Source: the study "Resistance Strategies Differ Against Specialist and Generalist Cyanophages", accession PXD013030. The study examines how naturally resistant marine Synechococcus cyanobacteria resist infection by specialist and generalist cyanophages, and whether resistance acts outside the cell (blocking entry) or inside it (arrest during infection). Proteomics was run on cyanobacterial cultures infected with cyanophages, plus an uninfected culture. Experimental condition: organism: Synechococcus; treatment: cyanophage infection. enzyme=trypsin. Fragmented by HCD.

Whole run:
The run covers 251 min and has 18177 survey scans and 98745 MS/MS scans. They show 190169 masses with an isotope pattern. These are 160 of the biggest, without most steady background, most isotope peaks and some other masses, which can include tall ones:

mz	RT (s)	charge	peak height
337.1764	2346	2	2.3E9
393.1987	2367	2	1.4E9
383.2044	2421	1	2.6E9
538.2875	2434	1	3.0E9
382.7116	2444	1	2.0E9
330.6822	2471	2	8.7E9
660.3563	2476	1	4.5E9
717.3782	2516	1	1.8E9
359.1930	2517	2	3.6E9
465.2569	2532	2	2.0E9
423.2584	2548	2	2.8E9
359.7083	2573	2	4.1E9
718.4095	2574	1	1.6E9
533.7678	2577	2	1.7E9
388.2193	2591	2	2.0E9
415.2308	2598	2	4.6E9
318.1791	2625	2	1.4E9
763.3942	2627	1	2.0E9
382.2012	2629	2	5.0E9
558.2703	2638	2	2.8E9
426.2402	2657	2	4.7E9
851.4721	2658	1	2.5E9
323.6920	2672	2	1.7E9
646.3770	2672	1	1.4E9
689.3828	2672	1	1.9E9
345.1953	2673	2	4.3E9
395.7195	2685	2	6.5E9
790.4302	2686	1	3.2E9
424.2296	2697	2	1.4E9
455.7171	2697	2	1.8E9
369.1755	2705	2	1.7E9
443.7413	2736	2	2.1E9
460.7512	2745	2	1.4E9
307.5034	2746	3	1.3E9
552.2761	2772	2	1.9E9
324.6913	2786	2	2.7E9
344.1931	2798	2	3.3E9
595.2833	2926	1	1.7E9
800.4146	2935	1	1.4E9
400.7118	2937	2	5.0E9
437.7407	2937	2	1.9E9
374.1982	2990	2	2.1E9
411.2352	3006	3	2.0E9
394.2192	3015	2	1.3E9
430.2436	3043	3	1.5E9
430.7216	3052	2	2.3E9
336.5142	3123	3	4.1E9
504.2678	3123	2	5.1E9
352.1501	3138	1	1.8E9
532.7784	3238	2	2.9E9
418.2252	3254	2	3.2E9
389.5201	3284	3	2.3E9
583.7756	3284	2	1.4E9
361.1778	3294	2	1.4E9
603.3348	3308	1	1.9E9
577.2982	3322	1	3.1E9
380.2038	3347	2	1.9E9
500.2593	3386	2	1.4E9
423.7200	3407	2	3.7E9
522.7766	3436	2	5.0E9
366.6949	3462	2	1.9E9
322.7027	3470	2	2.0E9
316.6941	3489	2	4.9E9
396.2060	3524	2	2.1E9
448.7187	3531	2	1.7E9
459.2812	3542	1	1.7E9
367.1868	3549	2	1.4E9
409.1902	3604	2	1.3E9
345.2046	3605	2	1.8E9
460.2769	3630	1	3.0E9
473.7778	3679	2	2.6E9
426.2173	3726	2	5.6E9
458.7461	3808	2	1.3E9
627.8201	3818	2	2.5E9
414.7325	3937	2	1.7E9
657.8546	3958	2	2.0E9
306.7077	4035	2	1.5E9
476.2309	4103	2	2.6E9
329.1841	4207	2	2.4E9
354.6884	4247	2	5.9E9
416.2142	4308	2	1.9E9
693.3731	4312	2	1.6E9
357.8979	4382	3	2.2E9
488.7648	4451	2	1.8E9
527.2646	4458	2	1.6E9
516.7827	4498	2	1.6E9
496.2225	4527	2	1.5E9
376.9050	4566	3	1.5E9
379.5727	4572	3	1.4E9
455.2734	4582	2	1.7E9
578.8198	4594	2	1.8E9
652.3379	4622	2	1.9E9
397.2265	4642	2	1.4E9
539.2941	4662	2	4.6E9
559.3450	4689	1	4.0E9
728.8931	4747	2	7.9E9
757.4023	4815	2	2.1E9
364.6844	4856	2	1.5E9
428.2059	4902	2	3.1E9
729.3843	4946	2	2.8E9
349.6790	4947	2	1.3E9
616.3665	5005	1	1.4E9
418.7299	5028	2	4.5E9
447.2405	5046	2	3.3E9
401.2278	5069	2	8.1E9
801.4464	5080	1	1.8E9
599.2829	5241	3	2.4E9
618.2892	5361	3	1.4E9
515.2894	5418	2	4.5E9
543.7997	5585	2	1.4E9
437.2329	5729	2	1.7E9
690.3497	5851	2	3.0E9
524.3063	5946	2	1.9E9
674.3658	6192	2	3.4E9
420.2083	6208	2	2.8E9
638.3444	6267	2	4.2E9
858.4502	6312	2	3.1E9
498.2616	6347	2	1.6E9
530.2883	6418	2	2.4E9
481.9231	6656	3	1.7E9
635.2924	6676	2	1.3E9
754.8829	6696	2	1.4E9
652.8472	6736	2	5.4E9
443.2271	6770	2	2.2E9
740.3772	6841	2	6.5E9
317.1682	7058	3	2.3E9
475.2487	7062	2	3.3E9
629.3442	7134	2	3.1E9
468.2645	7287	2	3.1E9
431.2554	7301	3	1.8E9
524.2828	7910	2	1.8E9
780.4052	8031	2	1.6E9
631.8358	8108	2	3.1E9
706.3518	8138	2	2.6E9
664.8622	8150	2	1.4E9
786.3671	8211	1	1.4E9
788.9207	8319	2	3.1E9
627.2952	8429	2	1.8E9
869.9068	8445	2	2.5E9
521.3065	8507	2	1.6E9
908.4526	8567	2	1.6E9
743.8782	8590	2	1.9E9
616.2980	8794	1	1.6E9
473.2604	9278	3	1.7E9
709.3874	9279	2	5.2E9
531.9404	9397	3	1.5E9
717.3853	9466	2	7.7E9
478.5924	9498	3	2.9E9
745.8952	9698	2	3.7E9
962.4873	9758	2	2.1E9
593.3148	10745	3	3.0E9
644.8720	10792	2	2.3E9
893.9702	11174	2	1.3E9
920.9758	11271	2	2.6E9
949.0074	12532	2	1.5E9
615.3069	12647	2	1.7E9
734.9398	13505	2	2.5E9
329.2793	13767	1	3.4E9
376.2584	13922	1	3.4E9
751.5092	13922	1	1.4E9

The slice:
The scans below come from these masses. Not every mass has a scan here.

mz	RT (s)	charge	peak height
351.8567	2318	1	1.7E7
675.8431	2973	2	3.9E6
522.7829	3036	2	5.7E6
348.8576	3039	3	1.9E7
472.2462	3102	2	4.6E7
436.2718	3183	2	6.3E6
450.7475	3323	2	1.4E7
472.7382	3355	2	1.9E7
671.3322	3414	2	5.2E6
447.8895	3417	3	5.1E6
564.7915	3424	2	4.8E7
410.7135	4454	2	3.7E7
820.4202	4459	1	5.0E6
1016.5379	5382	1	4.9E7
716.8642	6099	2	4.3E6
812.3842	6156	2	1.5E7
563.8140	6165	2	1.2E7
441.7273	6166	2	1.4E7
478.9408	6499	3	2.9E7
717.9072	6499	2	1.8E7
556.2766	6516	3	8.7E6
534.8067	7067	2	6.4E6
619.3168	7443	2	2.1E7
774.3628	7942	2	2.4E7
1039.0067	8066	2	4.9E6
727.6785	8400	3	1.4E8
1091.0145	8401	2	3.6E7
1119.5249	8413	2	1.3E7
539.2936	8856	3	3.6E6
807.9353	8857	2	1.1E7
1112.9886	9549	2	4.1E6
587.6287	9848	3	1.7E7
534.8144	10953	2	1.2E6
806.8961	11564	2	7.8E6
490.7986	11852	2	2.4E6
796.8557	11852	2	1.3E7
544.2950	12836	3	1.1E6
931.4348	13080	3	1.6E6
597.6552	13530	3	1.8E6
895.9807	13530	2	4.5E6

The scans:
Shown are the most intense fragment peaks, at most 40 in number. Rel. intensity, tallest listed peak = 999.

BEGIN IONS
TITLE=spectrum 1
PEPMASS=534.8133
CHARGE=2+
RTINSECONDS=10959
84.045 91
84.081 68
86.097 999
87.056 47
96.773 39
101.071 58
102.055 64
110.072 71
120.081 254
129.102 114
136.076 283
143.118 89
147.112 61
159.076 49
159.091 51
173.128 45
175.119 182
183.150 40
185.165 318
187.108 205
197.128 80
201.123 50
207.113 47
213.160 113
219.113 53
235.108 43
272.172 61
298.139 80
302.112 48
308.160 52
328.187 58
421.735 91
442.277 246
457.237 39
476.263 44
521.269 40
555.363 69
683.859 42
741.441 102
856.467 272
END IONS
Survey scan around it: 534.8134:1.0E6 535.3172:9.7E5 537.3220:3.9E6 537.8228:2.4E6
Fragment assignments:
mz,ion
175.119,y1+
442.277,y4+
555.363,y5+
741.441,y6+
856.467,y7+
213.160,b2+
328.187,b3+
185.165,a2+
302.112,int DW
86.097,imm. L/I
159.091,imm. W
Putative peptide: LVDWIPGLR
How sure: very strong, 99%
Also possible: -

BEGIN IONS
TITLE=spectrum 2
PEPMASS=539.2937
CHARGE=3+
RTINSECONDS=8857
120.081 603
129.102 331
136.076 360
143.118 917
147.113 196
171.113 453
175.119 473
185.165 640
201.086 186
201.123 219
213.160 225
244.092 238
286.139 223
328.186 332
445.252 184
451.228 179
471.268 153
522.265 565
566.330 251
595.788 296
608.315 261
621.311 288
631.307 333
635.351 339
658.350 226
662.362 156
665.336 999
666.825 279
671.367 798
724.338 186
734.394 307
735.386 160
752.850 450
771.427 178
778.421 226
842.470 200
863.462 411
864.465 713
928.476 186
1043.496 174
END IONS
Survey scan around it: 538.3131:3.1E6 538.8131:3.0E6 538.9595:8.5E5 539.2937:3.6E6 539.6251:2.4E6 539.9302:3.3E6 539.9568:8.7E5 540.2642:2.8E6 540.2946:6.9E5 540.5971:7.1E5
Fragment assignments:
mz,ion
175.119,y1+
445.252,y4+
608.315,y5+
665.336,y6+
778.421,y7+
566.330,b6+
735.386,y15-NH3++
136.076,imm. Y
Putative peptide: QAAPVVAEAIGYGNVR as its M+1 isotope
How sure: strong, 90%
Also possible: -

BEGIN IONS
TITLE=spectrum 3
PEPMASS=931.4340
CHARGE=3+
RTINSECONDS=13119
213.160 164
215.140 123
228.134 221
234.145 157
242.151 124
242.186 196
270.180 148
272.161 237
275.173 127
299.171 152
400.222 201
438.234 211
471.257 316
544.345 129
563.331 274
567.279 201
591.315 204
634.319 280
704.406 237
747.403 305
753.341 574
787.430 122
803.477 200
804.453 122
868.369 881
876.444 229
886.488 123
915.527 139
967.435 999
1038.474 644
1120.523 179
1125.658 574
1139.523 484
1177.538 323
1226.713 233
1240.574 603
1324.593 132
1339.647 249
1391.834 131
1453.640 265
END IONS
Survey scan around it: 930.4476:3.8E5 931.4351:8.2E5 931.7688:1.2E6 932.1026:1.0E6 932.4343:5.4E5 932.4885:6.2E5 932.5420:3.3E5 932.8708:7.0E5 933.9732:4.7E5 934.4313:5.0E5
Fragment assignments:
mz,ion
234.145,y2+
438.234,y4+
567.279,y5+
753.341,y7+
868.369,y8+
967.435,y9+
1038.474,y10+
1139.523,y11+
1240.574,y12+
1339.647,y13+
272.161,b3+
400.222,b4+
471.257,b5+
634.319,b6+
747.403,b7+
876.444,b8+
1120.523,b10+
1177.538,b11+
1324.593,b12+
1453.640,b13+
228.134,int VQ
299.171,int AVQ
Putative peptide: TAVQAYLEDEGFEVTTAVDGEEGFSK
How sure: very strong, 99%
Also possible: -

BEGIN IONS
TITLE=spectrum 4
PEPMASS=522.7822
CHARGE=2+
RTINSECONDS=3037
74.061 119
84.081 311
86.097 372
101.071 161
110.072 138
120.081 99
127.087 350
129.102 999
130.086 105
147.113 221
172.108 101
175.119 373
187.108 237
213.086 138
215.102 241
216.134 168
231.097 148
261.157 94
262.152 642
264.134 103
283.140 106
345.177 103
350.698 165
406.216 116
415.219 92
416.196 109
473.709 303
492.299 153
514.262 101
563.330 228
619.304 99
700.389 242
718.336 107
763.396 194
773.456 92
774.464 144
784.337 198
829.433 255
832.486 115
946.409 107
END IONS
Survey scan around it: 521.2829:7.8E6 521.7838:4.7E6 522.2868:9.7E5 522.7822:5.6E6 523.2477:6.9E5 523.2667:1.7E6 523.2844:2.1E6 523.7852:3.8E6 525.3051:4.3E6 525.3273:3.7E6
Fragment assignments:
mz,ion
175.119,y1+
563.330,y5+
700.389,y6+
350.698,y6++
829.433,y7+
415.219,y7++
216.134,b2+
345.177,b3+
406.216,y7-H2O++
84.081,imm. K-NH3
86.097,imm. L/I
110.072,imm. H
120.081,imm. F
Putative peptide: SKEHAGLFR
How sure: very strong, 99%
Also possible: -

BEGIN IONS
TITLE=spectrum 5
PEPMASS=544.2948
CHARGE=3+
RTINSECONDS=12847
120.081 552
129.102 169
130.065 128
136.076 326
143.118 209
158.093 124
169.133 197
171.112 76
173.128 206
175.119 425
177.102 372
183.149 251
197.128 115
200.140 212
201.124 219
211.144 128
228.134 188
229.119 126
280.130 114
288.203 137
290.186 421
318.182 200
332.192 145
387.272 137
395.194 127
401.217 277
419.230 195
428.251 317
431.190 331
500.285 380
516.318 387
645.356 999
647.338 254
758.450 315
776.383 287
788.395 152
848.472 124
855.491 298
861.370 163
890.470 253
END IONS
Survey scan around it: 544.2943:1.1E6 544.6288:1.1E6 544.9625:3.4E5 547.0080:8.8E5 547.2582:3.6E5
Fragment assignments:
mz,ion
175.119,y1+
288.203,y2+
387.272,y3+
516.318,y4+
645.356,y5+
855.491,y7+
428.251,y7++
318.182,b2+
419.230,b3+
647.338,b5+
776.383,b6+
158.093,y1-NH3+
401.217,b3-H2O+
500.285,b4-H2O+
177.102,a1+
290.186,a2+
173.128,int TV-CO
183.149,int PL-CO
201.124,int TV
211.144,int PL
229.119,int VE
120.081,imm. F
Putative peptide: (cam)-FLTVEEPLEEVLR
How sure: moderate, 70%
Also possible: -

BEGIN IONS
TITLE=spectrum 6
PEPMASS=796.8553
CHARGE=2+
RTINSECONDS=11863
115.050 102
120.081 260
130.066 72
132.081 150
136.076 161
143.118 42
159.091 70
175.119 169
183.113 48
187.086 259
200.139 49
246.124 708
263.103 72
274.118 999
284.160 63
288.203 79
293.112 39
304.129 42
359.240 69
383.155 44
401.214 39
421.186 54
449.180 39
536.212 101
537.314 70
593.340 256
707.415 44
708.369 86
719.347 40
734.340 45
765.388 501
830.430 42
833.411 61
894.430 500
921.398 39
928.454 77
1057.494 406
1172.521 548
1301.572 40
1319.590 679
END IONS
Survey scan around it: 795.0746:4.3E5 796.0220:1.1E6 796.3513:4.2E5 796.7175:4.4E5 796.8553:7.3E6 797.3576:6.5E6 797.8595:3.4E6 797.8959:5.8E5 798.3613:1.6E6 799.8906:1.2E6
Fragment assignments:
mz,ion
175.119,y1+
288.203,y2+
359.240,y3+
593.340,y5+
708.369,y6+
765.388,y7+
894.430,y8+
1057.494,y9+
1172.521,y10+
1319.590,y11+
274.118,b2+
421.186,b3+
536.212,b4+
1301.572,y11-H2O+
246.124,a2+
263.103,int FD
293.112,int YE
449.180,int WFD
120.081,imm. F
136.076,imm. Y
159.091,imm. W
Putative peptide: SWFDYEGDSFALR
How sure: very strong, 99%
Also possible: -

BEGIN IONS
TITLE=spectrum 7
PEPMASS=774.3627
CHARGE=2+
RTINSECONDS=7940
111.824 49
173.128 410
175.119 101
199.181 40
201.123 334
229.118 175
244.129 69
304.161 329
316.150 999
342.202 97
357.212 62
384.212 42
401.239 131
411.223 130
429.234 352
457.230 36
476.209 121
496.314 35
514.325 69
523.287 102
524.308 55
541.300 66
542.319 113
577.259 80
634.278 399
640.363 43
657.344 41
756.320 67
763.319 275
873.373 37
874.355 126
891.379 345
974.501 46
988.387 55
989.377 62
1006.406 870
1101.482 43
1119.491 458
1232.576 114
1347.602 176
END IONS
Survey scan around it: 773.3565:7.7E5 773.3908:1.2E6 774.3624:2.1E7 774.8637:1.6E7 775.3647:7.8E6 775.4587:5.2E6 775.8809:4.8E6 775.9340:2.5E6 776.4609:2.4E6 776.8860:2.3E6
Fragment assignments:
mz,ion
175.119,y1+
304.161,y2+
476.209,y4+
577.259,y5+
634.278,y6+
763.319,y7+
891.379,y8+
1006.406,y9+
1119.491,y10+
1232.576,y11+
1347.602,y12+
201.123,b2+
316.150,b3+
429.234,b4+
542.319,b5+
657.344,b6+
873.373,y8-H2O+
874.355,y8-NH3+
988.387,y9-H2O+
989.377,y9-NH3+
1101.482,y10-H2O+
411.223,b4-H2O+
524.308,b5-H2O+
173.128,a2+
401.239,a4+
514.325,a5+
229.118,int LD
342.202,int LDL
457.230,int DLLD
Putative peptide: SLDLLDQEGTGDER
How sure: very strong, 99%
Also possible: -

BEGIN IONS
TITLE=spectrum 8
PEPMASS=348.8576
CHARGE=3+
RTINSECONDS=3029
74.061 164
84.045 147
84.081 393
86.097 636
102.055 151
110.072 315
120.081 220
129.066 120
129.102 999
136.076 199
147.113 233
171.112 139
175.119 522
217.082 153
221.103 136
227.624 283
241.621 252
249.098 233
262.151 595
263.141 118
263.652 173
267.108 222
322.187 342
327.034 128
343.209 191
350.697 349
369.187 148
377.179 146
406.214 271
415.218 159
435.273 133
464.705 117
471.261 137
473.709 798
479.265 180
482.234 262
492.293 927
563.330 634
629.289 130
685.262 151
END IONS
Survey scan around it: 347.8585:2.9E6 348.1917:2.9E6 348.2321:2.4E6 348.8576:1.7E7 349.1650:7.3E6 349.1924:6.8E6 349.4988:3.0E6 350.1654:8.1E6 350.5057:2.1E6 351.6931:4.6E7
The same neutral mass as scan 4, in a different charge state and at about the same time. Recurring here: scan 4's y1+, y5+, y6++ and y7++.
Fragment assignments:
mz,ion
175.119,y1+
322.187,y2+
435.273,y3+
492.293,y4+
563.330,y5+
350.697,y6++
415.218,y7++
479.265,y8++
482.234,b4+
241.621,b4++
406.214,y7-H2O++
129.066,int AG
171.112,int GL
249.098,int EH-H2O
267.108,int EH
84.045,imm. E-H2O
84.081,imm. K-NH3
86.097,imm. L/I
102.055,imm. E
110.072,imm. H
120.081,imm. F
Putative peptide: SKEHAGLFR
How sure: very strong, 99%
Also possible: -

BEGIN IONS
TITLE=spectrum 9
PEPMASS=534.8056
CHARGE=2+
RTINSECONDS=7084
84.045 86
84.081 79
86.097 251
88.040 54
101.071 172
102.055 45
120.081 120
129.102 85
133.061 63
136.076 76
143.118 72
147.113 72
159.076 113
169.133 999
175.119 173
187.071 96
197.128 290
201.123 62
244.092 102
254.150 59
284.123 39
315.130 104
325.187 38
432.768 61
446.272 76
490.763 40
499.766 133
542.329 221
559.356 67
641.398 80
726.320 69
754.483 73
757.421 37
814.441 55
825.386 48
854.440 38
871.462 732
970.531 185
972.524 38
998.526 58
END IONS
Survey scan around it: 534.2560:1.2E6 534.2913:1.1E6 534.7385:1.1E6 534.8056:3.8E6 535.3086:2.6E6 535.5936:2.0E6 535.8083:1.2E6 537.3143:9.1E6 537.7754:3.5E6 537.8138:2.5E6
Fragment assignments:
mz,ion
147.113,y1+
542.329,y5+
641.398,y6+
754.483,y7+
187.071,b2+
315.130,b3+
129.102,y1-H2O+
201.123,y2-NH3+
88.040,a1+
159.076,a2+
325.187,int PNL
84.045,imm. Q-NH3
84.081,imm. K-NH3
86.097,imm. L/I
101.071,imm. Q
Putative peptide: DAQLVPNLAK
How sure: very strong, 99%
Also possible: -

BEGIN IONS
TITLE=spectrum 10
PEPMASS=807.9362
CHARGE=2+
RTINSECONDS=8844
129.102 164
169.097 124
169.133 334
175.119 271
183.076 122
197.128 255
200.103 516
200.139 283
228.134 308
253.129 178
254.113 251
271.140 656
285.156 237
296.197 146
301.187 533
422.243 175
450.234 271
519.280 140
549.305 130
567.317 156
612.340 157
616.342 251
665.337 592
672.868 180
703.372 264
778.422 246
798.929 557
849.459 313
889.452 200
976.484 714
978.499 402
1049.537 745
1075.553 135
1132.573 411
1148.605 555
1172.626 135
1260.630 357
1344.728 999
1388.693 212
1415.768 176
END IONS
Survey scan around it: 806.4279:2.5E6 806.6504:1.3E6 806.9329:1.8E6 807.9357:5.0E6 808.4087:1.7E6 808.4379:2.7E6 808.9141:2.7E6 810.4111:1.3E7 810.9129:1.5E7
Fragment assignments:
mz,ion
175.119,y1+
665.337,y6+
778.422,y7+
849.459,y8+
978.499,y9+
1049.537,y10+
1148.605,y11+
1344.728,y13+
672.868,y13++
1415.768,y14+
200.103,b2+
271.140,b3+
183.076,b2-NH3+
253.129,b3-H2O+
254.113,b3-NH3+
450.234,b5-NH3+
549.305,b6-NH3+
798.929,precursor-H2O++
169.097,int AP
169.133,int PV-CO
197.128,int PV
296.197,int PVV
567.317,int PVVAEA
Putative peptide: QAAPVVAEAIGYGNVR
How sure: very strong, 99%
Also possible: -
Probable second peptide in the scan: NLGAGAGVSWSPSSGLR (2+, m/z 808.41): b2+ 228.134, b3+ 285.156, y6+ 616.342, y7+ 703.372, y8+ 889.452, y9+ 976.484, y10+ 1075.553, y11+ 1132.573, y13+ 1260.630, y15+ 1388.693

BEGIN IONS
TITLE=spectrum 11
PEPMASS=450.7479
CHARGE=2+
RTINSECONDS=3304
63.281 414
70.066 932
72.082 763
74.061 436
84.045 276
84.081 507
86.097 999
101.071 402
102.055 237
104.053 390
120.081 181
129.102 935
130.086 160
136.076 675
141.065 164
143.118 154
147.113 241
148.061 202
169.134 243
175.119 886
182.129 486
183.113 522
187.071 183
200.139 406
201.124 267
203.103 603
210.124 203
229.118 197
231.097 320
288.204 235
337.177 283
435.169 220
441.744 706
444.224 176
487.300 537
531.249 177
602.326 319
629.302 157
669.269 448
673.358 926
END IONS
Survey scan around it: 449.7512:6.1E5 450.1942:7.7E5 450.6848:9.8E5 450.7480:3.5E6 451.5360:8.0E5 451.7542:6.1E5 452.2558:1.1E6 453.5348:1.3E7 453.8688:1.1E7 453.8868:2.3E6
Fragment assignments:
mz,ion
175.119,y1+
288.204,y2+
487.300,y4+
602.326,y5+
673.358,y6+
210.124,b2-H2O+
101.071,a1+
200.139,a2+
441.744,precursor-H2O++
72.082,imm. V
84.045,imm. Q-NH3
86.097,imm. L/I
Putative peptide: QVADAQLR
How sure: very strong, 99%
Also possible: -

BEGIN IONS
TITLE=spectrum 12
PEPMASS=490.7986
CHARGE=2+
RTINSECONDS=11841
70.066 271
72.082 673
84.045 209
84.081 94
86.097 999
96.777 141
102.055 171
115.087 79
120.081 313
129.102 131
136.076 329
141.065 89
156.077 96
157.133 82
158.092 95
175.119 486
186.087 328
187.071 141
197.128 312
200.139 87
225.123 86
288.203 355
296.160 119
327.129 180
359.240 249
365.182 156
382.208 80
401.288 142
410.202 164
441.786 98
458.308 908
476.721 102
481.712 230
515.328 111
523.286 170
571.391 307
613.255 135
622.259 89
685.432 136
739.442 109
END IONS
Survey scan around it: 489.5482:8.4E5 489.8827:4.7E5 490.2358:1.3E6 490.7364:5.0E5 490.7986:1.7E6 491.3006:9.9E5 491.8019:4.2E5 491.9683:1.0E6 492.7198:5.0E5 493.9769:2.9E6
Fragment assignments:
mz,ion
175.119,y1+
288.203,y2+
401.288,y3+
458.308,y4+
571.391,y5+
685.432,y6+
225.123,b2+
296.160,b3+
410.202,b4+
523.286,b5+
158.092,y1-NH3+
739.442,y7-NH3+
84.045,a1+
197.128,a2+
382.208,a4+
186.087,int AN
86.097,imm. L/I
Putative peptide: (pyro)-QLANLGLLR
How sure: very strong, 99%
Also possible: -

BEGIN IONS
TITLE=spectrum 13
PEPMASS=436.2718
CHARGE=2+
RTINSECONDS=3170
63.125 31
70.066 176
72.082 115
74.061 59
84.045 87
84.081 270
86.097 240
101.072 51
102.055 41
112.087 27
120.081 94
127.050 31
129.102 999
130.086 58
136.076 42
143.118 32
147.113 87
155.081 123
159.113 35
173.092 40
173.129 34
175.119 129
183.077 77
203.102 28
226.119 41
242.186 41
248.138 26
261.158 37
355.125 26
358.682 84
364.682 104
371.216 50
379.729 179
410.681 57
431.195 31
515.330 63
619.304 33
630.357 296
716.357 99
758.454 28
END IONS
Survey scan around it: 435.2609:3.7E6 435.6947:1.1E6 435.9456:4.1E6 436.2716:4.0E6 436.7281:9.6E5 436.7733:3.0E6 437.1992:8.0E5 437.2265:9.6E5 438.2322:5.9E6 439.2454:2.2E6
Fragment assignments:
mz,ion
175.119,y1+
515.330,y4+
630.357,y5+
758.454,y6+
379.729,y6++
242.186,b2+
371.216,y6-NH3++
72.082,imm. V
84.045,imm. Q-NH3
84.081,imm. K-NH3
86.097,imm. L/I
101.072,imm. Q
112.087,imm. R-NH3
Putative peptide: LKDQLVR
How sure: strong, 90%
Also possible: -

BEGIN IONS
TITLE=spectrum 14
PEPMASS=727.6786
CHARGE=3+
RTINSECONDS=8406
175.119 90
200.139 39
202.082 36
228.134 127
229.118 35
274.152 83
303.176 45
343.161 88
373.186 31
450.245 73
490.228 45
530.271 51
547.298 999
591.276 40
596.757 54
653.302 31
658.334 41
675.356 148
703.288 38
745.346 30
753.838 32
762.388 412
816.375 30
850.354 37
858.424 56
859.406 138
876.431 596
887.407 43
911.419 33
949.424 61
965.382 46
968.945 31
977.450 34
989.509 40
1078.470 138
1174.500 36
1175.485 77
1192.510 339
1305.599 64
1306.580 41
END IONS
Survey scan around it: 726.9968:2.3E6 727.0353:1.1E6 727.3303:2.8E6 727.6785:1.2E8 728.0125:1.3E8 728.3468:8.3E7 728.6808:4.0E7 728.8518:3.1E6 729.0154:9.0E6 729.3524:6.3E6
Fragment assignments:
mz,ion
175.119,y1+
303.176,y2+
450.245,y3+
547.298,y4+
274.152,y4++
675.356,y5+
762.388,y6+
876.431,y7+
989.509,y8+
977.450,y16++
228.134,b3+
343.161,b4+
490.228,b5+
591.276,b6+
949.424,b9+
1078.470,b10+
1192.510,b11+
596.757,b11++
1305.599,b12+
653.302,b12++
753.838,b14++
530.271,y4-NH3+
658.334,y5-NH3+
373.186,y6-NH3++
858.424,y7-H2O+
859.406,y7-NH3+
911.419,y15-NH3++
968.945,y16-NH3++
1174.500,b11-H2O+
1175.485,b11-NH3+
200.139,a3+
202.082,int NS
229.118,int LD
Putative peptide: GGLDFTKDDENINSQPFQR
How sure: very strong, 99%
Also possible: -

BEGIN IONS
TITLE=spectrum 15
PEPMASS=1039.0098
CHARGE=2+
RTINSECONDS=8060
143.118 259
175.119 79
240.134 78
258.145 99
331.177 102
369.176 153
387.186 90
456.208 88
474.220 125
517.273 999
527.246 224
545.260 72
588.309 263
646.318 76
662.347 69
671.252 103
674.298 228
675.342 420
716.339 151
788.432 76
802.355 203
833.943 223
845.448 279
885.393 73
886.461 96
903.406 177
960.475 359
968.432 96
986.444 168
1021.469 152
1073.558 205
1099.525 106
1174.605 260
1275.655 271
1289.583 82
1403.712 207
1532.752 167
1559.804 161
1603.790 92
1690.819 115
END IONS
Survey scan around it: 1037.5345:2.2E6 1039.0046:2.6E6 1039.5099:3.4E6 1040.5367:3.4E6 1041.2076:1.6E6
Fragment assignments:
mz,ion
175.119,y1+
517.273,y5+
588.309,y6+
675.342,y7+
788.432,y8+
845.448,y9+
960.475,y10+
1073.558,y11+
1174.605,y12+
1275.655,y13+
1403.712,y14+
1532.752,y15+
1603.790,y16+
1690.819,y17+
258.145,b2+
387.186,b3+
474.220,b4+
545.260,b5+
674.298,b6+
802.355,b7+
903.406,b8+
1289.583,b12+
240.134,b2-H2O+
369.176,b3-H2O+
456.208,b4-H2O+
527.246,b5-H2O+
885.393,b8-H2O+
986.444,b9-H2O+
1099.525,b10-H2O+
143.118,a1+
Putative peptide: (cam)-ISESAEQTTLDGLSAPGTSR
How sure: moderate, 75%
Also possible: -

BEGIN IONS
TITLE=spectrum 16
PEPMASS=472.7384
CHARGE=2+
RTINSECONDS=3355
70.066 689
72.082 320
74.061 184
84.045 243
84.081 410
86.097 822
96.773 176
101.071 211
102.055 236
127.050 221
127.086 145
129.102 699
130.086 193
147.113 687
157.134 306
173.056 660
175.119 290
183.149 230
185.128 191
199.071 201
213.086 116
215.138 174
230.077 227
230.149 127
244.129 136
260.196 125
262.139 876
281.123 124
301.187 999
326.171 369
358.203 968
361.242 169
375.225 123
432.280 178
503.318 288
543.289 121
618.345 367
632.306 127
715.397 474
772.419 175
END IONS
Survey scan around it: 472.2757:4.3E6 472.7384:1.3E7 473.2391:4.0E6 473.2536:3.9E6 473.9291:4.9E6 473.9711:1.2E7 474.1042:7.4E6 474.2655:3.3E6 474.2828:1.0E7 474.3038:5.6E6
Fragment assignments:
mz,ion
147.113,y1+
260.196,y2+
361.242,y3+
432.280,y4+
503.318,y5+
618.345,y6+
715.397,y7+
358.203,y7++
772.419,y8+
173.056,b2+
230.077,b3+
129.102,y1-H2O+
130.086,y1-NH3+
213.086,int PD
215.138,int TI
244.129,int AAT
70.066,imm. P
74.061,imm. T
84.081,imm. K-NH3
86.097,imm. L/I
Putative peptide: GN(deam)GPDAATIK
How sure: very strong, 98%
Also possible: -

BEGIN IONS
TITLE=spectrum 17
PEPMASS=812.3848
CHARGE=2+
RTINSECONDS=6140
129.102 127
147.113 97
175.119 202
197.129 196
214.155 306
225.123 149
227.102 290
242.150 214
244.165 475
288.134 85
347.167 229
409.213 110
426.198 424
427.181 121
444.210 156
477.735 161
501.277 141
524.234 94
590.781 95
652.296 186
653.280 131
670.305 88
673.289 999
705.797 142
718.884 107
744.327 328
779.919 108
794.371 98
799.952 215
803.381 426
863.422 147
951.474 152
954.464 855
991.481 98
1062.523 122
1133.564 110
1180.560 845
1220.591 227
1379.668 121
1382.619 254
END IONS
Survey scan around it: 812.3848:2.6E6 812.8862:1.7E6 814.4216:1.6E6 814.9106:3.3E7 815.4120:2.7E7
Fragment assignments:
mz,ion
175.119,y1+
347.167,y3+
673.289,y7+
744.327,y8+
954.464,y10+
477.735,y10++
1180.560,y12+
590.781,y12++
1382.619,y14+
242.150,b2+
444.210,b4+
670.305,b6+
951.474,b9+
225.123,b2-NH3+
426.198,b4-H2O+
427.181,b4-NH3+
524.234,b5-NH3+
652.296,b6-H2O+
653.280,b6-NH3+
863.422,b8-NH3+
214.155,a2+
803.381,precursor-H2O++
227.102,int PE
Putative peptide: QLSDPEPLAPGGDGDR
How sure: strong, 90%
Also possible: -

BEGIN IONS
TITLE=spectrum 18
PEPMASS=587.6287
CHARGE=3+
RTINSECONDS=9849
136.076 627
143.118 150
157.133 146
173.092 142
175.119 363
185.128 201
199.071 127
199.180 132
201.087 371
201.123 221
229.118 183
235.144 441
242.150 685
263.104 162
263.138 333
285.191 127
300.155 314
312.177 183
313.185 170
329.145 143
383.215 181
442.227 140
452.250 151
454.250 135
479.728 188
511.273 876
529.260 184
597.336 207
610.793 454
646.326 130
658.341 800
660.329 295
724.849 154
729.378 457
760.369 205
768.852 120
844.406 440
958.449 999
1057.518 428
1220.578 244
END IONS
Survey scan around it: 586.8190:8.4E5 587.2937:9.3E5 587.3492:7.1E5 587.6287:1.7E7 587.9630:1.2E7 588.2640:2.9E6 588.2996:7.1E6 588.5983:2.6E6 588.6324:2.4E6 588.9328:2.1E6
Fragment assignments:
mz,ion
175.119,y1+
312.177,y2+
383.215,y3+
454.250,y4+
511.273,y5+
658.341,y6+
729.378,y7+
844.406,y8+
958.449,y9+
479.728,y9++
1057.518,y10+
529.260,y10++
1220.578,y11+
610.793,y11++
660.329,y12++
724.849,y13++
760.369,y14++
242.150,b3+
313.185,b4+
442.227,b5+
285.191,a4+
157.133,int LA-CO
173.092,int AE-CO
185.128,int LA
201.087,int AE
201.123,int EV-CO
229.118,int EV
235.144,int VY-CO
263.138,int VY
300.155,int AEV
329.145,int VND
136.076,imm. Y
Putative peptide: AGLAEVYVNDAFGAAHR
How sure: very strong, 99%
Also possible: -

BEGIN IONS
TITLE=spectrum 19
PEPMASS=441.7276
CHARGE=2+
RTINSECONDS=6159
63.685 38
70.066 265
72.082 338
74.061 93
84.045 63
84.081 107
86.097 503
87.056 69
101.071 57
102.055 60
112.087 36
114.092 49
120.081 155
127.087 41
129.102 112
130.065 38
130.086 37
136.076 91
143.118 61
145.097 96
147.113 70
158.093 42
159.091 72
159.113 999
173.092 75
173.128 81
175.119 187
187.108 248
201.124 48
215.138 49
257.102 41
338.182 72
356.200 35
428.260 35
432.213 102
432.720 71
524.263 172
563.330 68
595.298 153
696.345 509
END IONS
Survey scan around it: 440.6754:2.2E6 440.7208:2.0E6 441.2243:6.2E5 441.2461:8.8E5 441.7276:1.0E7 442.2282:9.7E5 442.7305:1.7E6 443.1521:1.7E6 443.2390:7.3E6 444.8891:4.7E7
Fragment assignments:
mz,ion
175.119,y1+
338.182,y2+
524.263,y3+
595.298,y4+
696.345,y5+
187.108,b2+
158.093,y1-NH3+
159.113,a2+
432.720,precursor-H2O++
145.097,int TA-CO
173.092,int TA
173.128,int VT-CO
201.124,int VT
72.082,imm. V
74.061,imm. T
112.087,imm. R-NH3
136.076,imm. Y
159.091,imm. W
Putative peptide: SVTAWYR
How sure: very strong, 99%
Also possible: -

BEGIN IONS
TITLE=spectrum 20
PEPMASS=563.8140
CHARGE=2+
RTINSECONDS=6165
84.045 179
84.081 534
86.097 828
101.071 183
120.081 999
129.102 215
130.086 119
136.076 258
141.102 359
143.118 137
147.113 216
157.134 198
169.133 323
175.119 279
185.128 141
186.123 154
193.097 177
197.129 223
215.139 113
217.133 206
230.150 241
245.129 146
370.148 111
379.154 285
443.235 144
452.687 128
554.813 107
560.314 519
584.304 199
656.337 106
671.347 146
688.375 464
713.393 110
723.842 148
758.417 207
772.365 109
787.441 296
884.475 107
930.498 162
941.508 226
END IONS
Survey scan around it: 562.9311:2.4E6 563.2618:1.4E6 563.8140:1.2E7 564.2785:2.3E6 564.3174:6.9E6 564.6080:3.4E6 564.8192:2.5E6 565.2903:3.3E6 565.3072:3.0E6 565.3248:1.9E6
Fragment assignments:
mz,ion
147.113,y1+
884.475,y7+
941.508,y8+
129.102,y1-H2O+
130.086,y1-NH3+
554.813,precursor-H2O++
84.081,imm. K-NH3
86.097,imm. L/I
120.081,imm. F
136.076,imm. Y
Putative peptide: K(cam)GTVLNFYK
How sure: very weak, 20%
Also possible: (cam)-KGTVLNFYK (very weak, 5%)
The doubt is over which residue is modified.

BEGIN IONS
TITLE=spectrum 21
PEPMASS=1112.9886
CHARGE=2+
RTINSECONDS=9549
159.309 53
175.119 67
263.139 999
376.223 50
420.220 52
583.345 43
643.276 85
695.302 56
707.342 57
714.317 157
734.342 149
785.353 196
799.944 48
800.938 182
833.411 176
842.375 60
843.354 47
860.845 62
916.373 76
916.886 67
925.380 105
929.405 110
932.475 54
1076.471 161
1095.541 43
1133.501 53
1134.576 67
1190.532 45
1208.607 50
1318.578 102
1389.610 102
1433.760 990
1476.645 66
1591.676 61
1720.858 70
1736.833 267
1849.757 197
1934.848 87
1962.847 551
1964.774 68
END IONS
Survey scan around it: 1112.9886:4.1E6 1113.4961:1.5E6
Fragment assignments:
mz,ion
263.139,y2+
376.223,y3+
643.276,b5+
714.317,b6+
785.353,b7+
842.375,b8+
929.405,b9+
1076.471,b10+
1133.501,b11+
1190.532,b12+
1318.578,b13+
1389.610,b14+
695.302,b14++
1476.645,b15+
1591.676,b16+
1849.757,b18+
925.380,b18++
1962.847,b19+
916.373,b18-H2O++
1934.848,a19+
Putative peptide: RDNQEAAGSFGGQASDEEIPF
How sure: very strong, 99%
Also possible: -

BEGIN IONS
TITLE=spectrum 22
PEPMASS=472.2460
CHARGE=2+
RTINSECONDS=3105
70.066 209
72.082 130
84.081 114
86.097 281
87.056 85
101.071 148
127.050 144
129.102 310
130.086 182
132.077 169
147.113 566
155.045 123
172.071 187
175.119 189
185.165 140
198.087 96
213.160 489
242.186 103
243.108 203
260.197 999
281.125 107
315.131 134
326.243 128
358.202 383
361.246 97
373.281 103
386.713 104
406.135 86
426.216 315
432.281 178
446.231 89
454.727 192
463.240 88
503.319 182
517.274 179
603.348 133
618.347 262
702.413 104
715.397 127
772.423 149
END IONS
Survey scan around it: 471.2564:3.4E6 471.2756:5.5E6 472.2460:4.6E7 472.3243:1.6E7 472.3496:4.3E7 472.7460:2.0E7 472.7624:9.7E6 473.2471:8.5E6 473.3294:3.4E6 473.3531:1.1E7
Against scan 16, this peptide measures about 0.98 Da lighter. Recurring here: scan 16's y2+, y3+, y4+, y5+, y6+, y7+, y7++ and y8+. Shifted by that mass: that scan's b2+ to 172.071.
Fragment assignments:
mz,ion
147.113,y1+
260.197,y2+
361.246,y3+
432.281,y4+
503.319,y5+
618.347,y6+
715.397,y7+
358.202,y7++
772.423,y8+
386.713,y8++
172.071,b2+
129.102,y1-H2O+
130.086,y1-NH3+
242.186,y2-H2O+
155.045,b2-NH3+
463.240,precursor-H2O++
70.066,imm. P
84.081,imm. K-NH3
86.097,imm. L/I
87.056,imm. N
Putative peptide: GNGPDAATIK
How sure: very strong, 99%
Also possible: -

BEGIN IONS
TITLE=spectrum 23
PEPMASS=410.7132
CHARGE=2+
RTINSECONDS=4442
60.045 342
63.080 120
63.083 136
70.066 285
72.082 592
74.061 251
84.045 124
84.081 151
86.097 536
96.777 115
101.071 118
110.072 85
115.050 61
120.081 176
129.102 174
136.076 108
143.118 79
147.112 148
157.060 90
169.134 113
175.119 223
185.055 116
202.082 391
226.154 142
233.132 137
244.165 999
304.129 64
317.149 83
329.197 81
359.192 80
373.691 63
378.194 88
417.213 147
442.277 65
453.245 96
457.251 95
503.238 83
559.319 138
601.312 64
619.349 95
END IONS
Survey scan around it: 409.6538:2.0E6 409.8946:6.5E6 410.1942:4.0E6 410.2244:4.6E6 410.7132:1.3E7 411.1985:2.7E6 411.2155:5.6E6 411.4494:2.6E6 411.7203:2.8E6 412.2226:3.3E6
Fragment assignments:
mz,ion
147.112,y1+
244.165,y2+
359.192,y3+
619.349,y5+
202.082,b2+
129.102,y1-H2O+
226.154,y2-H2O+
185.055,b2-NH3+
60.045,a1+
70.066,imm. P
84.081,imm. K-NH3
86.097,imm. L/I
120.081,imm. F
Putative peptide: SNFIDPK
How sure: strong, 90%
Also possible: SNFLDPK (very weak, 5%)
Leucine and isoleucine cannot be told apart here.

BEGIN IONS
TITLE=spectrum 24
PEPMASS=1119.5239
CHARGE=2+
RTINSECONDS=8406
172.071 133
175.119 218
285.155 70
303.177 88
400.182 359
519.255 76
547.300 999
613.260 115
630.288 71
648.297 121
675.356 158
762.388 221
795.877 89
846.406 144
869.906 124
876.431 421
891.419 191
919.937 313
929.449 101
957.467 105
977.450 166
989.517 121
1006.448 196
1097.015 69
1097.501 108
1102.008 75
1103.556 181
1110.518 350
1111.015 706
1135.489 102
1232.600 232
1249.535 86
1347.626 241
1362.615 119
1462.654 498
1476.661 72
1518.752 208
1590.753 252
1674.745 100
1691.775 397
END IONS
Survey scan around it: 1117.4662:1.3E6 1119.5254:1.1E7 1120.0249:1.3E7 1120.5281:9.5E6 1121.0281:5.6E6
Against scan 14, this peptide measures about 57.02 Da heavier. Recurring here: that scan's y1+, y2+, y4+, y5+, y6+, y7+, y8+ and y16++. Shifted by that mass: that scan's b3+ to 285.155, b4+ to 400.182, b6+ to 648.297, b9+ to 1006.448, b10+ to 1135.489.
Fragment assignments:
mz,ion
175.119,y1+
303.177,y2+
547.300,y4+
675.356,y5+
762.388,y6+
876.431,y7+
989.517,y8+
1103.556,y9+
1232.600,y10+
1347.626,y11+
1462.654,y12+
1590.753,y13+
795.877,y13++
846.406,y14++
919.937,y15++
977.450,y16++
172.071,b2+
285.155,b3+
400.182,b4+
648.297,b6+
891.419,b8+
1006.448,b9+
1135.489,b10+
1249.535,b11+
1362.615,b12+
1476.661,b13+
630.288,b6-H2O+
1110.518,precursor-H2O++
1111.015,precursor-NH3++
Putative peptide: (cam)-GGLDFTKDDENINSQPFQR
How sure: moderate, 70%
Also possible: -

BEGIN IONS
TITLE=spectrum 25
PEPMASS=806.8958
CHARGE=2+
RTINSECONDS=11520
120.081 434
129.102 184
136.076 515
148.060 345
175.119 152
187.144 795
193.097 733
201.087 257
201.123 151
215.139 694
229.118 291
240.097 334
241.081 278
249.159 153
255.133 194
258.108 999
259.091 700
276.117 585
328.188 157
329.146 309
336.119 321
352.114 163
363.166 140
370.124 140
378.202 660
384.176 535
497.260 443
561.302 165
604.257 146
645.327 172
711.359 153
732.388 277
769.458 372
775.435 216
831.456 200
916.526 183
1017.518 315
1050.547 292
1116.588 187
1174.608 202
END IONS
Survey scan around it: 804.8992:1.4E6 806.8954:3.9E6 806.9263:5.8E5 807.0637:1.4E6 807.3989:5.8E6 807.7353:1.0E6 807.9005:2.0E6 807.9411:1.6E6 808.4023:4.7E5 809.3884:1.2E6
Fragment assignments:
mz,ion
148.060,y1+
276.117,y2+
604.257,y5+
215.139,b2+
378.202,b3+
775.435,b7+
258.108,y2-H2O+
259.091,y2-NH3+
645.327,b6-NH3+
187.144,a2+
201.087,int AE
201.123,int LS
329.146,int QAE
363.166,int SFQ
120.081,imm. F
136.076,imm. Y
Putative peptide: TIYIGNLSFQAEQE
How sure: strong, 90%
Also possible: -

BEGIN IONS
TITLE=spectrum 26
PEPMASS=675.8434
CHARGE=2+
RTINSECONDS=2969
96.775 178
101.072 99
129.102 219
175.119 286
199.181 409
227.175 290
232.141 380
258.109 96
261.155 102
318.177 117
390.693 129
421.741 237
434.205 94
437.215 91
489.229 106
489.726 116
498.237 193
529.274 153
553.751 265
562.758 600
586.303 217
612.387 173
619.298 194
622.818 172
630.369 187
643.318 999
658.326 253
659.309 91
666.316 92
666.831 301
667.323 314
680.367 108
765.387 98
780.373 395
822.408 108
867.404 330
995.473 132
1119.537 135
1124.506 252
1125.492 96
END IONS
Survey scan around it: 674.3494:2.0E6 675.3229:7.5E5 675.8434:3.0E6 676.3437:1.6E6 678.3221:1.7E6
Fragment assignments:
mz,ion
175.119,y1+
232.141,y2+
529.274,y5+
586.303,y6+
643.318,y7+
780.373,y8+
390.693,y8++
867.404,y9+
434.205,y9++
995.473,y10+
498.237,y10++
1124.506,y11+
562.758,y11++
619.298,y12++
227.175,b2+
765.387,b7+
822.408,b8+
1119.537,b11+
489.229,y10-H2O++
489.726,y10-NH3++
553.751,y11-H2O++
199.181,a2+
666.831,precursor-H2O++
667.323,precursor-NH3++
258.109,int EQ
101.072,imm. Q
Putative peptide: LIEQSHGGPAEGR
How sure: very strong, 99%
Also possible: -

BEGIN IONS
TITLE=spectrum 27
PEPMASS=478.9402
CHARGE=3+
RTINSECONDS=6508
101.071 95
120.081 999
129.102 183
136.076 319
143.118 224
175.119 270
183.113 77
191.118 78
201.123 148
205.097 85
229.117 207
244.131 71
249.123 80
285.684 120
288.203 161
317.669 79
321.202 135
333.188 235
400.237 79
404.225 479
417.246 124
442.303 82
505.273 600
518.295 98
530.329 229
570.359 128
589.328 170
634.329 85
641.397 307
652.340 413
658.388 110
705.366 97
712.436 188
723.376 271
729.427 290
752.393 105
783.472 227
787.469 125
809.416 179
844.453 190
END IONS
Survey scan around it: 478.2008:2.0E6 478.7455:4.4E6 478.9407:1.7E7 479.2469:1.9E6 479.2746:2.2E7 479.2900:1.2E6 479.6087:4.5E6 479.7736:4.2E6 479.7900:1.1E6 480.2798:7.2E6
Fragment assignments:
mz,ion
175.119,y1+
333.188,y3+
404.225,y4+
505.273,y5+
652.340,y6+
723.376,y7+
442.303,b4+
570.359,b5+
285.684,b5++
641.397,b6+
321.202,b6++
712.436,b7+
783.472,b8+
634.329,y6-H2O+
317.669,y6-H2O++
705.366,y7-H2O+
183.113,int TV-H2O
201.123,int TV
249.123,int FT
101.071,imm. Q
120.081,imm. F
Putative peptide: KLTVQAAAFTASAR
How sure: very strong, 99%
Also possible: -

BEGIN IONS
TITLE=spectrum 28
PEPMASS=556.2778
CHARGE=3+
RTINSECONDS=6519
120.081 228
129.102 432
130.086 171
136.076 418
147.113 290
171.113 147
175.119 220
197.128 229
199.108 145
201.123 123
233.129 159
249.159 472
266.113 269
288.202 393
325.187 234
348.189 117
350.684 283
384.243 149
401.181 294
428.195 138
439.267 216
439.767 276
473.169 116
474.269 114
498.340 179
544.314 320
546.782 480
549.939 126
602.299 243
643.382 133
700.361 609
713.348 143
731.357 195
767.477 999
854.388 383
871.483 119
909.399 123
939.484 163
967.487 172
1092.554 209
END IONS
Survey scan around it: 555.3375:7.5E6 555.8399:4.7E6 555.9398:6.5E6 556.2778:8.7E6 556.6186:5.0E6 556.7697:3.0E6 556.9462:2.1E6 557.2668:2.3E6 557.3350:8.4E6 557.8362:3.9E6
Fragment assignments:
mz,ion
147.113,y1+
1092.554,y9+
546.782,y9++
129.102,y1-H2O+
130.086,y1-NH3+
602.299,y10-NH3++
266.113,b3-NH3+
428.195,b4-H2O+
549.939,precursor-H2O+++
120.081,imm. F
136.076,imm. Y
Putative peptide: QGPYQPTEDKDFLK as its M+1 isotope
How sure: weak, 60%
Also possible: -

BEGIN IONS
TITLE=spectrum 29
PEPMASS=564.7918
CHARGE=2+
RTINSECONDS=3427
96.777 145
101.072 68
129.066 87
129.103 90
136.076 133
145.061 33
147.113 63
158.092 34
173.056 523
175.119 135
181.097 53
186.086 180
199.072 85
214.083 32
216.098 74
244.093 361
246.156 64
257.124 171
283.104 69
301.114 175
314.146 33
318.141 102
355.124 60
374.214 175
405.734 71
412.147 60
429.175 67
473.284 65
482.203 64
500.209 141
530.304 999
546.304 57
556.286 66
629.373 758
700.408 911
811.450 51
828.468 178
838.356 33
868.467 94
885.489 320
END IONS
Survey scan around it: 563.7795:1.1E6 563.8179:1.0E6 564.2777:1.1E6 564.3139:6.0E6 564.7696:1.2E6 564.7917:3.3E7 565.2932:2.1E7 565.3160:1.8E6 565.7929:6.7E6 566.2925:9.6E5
Fragment assignments:
mz,ion
175.119,y1+
246.156,y2+
374.214,y3+
473.284,y4+
530.304,y5+
629.373,y6+
700.408,y7+
828.468,y8+
885.489,y9+
173.056,b2+
244.093,b3+
301.114,b4+
429.175,b5+
500.209,b6+
158.092,y1-NH3+
868.467,y9-NH3+
283.104,b4-H2O+
412.147,b5-NH3+
482.203,b6-H2O+
145.061,a2+
216.098,a3+
129.066,int GA
186.086,int GQ
257.124,int AGQ
314.146,int GAGQ
101.072,imm. Q
Putative peptide: DGAGQAVGVQAR
How sure: very strong, 99%
Also possible: -

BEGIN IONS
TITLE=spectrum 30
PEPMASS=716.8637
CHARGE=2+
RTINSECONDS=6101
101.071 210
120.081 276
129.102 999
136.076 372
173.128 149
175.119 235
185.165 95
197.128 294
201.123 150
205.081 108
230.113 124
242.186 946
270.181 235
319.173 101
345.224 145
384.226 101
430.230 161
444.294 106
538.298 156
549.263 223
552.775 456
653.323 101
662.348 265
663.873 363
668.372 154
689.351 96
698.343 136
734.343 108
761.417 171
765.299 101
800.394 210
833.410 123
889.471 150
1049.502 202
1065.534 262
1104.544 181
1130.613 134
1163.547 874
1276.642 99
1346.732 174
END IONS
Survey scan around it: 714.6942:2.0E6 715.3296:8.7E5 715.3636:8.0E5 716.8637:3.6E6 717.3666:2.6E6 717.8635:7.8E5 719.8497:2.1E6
Fragment assignments:
mz,ion
175.119,y1+
319.173,y3+
549.263,y5+
662.348,y6+
761.417,y7+
889.471,y8+
1049.502,y9+
1163.547,y10+
1276.642,y11+
270.181,b2+
384.226,b3+
129.102,a1+
242.186,a2+
101.071,imm. Q
Putative peptide: (cam)-VINC(cam)QVITESGR
How sure: moderate, 80%
Also possible: -

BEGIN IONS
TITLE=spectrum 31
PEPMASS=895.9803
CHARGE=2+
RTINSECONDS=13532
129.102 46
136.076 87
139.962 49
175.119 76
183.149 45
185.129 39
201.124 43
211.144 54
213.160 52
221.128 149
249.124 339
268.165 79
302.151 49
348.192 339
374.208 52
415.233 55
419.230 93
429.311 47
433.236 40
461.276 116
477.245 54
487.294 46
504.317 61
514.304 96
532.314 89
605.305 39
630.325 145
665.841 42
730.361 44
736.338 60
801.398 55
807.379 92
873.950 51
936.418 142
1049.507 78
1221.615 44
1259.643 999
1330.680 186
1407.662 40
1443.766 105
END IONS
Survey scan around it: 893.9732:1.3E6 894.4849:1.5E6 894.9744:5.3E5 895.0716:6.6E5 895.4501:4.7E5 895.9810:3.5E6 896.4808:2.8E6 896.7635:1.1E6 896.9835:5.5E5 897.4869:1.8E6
Fragment assignments:
mz,ion
175.119,y1+
477.245,y5+
605.305,y6+
736.338,y7+
807.379,y8+
936.418,y9+
1049.507,y10+
1259.643,y12+
630.325,y12++
1330.680,y13+
665.841,y13++
1443.766,y14+
249.124,b2+
348.192,b3+
461.276,b4+
532.314,b5+
514.304,b5-H2O+
221.128,a2+
504.317,a5+
183.149,int PL-CO
185.129,int LA
211.144,int PL
213.160,int VL
Putative peptide: TFVLAPLLEAMQGSASR
How sure: very strong, 99%
Also possible: -

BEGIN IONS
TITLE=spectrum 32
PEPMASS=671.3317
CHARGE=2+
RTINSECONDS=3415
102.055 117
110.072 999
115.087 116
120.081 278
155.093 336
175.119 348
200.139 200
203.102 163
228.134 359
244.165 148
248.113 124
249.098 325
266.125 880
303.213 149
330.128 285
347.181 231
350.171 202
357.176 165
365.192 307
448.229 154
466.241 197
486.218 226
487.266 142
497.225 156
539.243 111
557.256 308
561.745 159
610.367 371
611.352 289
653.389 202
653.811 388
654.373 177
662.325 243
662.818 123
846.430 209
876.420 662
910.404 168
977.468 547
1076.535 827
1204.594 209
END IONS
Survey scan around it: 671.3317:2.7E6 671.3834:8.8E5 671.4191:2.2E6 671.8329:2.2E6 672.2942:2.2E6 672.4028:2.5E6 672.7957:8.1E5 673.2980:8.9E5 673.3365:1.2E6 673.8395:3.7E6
Fragment assignments:
mz,ion
175.119,y1+
487.266,y5+
876.420,y8+
977.468,y9+
1076.535,y10+
1204.594,y11+
266.125,b2+
365.192,b3+
466.241,b4+
248.113,b2-H2O+
249.098,b2-NH3+
347.181,b3-H2O+
448.229,b4-H2O+
662.325,precursor-H2O++
662.818,precursor-NH3++
200.139,int QV-CO
228.134,int QV
102.055,imm. E
110.072,imm. H
Putative peptide: HQVTPYEGASPR
How sure: very strong, 99%
Also possible: -

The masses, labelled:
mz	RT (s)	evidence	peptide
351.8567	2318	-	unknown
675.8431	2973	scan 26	LIEQSHGGPAEGR
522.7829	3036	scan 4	SKEHAGLFR
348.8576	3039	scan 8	SKEHAGLFR
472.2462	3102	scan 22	GNGPDAATIK
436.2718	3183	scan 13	LKDQLVR
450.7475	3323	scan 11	QVADAQLR
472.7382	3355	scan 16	GN(deam)GPDAATIK
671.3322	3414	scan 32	HQVTPYEGASPR
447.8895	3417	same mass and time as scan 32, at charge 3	HQVTPYEGASPR
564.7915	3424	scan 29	DGAGQAVGVQAR
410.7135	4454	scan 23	SNFIDPK
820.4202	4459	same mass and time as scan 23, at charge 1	SNFIDPK
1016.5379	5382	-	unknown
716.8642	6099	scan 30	(cam)-VINC(cam)QVITESGR (uncertain)
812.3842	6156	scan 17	QLSDPEPLAPGGDGDR
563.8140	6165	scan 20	K(cam)GTVLNFYK (only a guess)
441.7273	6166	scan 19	SVTAWYR
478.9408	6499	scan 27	KLTVQAAAFTASAR
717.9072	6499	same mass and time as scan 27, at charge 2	KLTVQAAAFTASAR
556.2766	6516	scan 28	QGPYQPTEDKDFLK as its M+1 isotope (uncertain)
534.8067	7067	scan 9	DAQLVPNLAK
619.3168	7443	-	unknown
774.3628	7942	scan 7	SLDLLDQEGTGDER
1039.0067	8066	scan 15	(cam)-ISESAEQTTLDGLSAPGTSR (uncertain)
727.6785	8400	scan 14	GGLDFTKDDENINSQPFQR
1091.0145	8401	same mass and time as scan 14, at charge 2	GGLDFTKDDENINSQPFQR
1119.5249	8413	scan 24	(cam)-GGLDFTKDDENINSQPFQR (uncertain)
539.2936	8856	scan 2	QAAPVVAEAIGYGNVR as its M+1 isotope
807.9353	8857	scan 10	QAAPVVAEAIGYGNVR
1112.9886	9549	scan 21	RDNQEAAGSFGGQASDEEIPF
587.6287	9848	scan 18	AGLAEVYVNDAFGAAHR
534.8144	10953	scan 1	LVDWIPGLR
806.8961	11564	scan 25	TIYIGNLSFQAEQE
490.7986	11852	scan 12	(pyro)-QLANLGLLR
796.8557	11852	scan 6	SWFDYEGDSFALR
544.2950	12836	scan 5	(cam)-FLTVEEPLEEVLR (uncertain)
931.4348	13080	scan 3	TAVQAYLEDEGFEVTTAVDGEEGFSK
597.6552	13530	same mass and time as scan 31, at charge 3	TFVLAPLLEAMQGSASR
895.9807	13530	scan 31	TFVLAPLLEAMQGSASR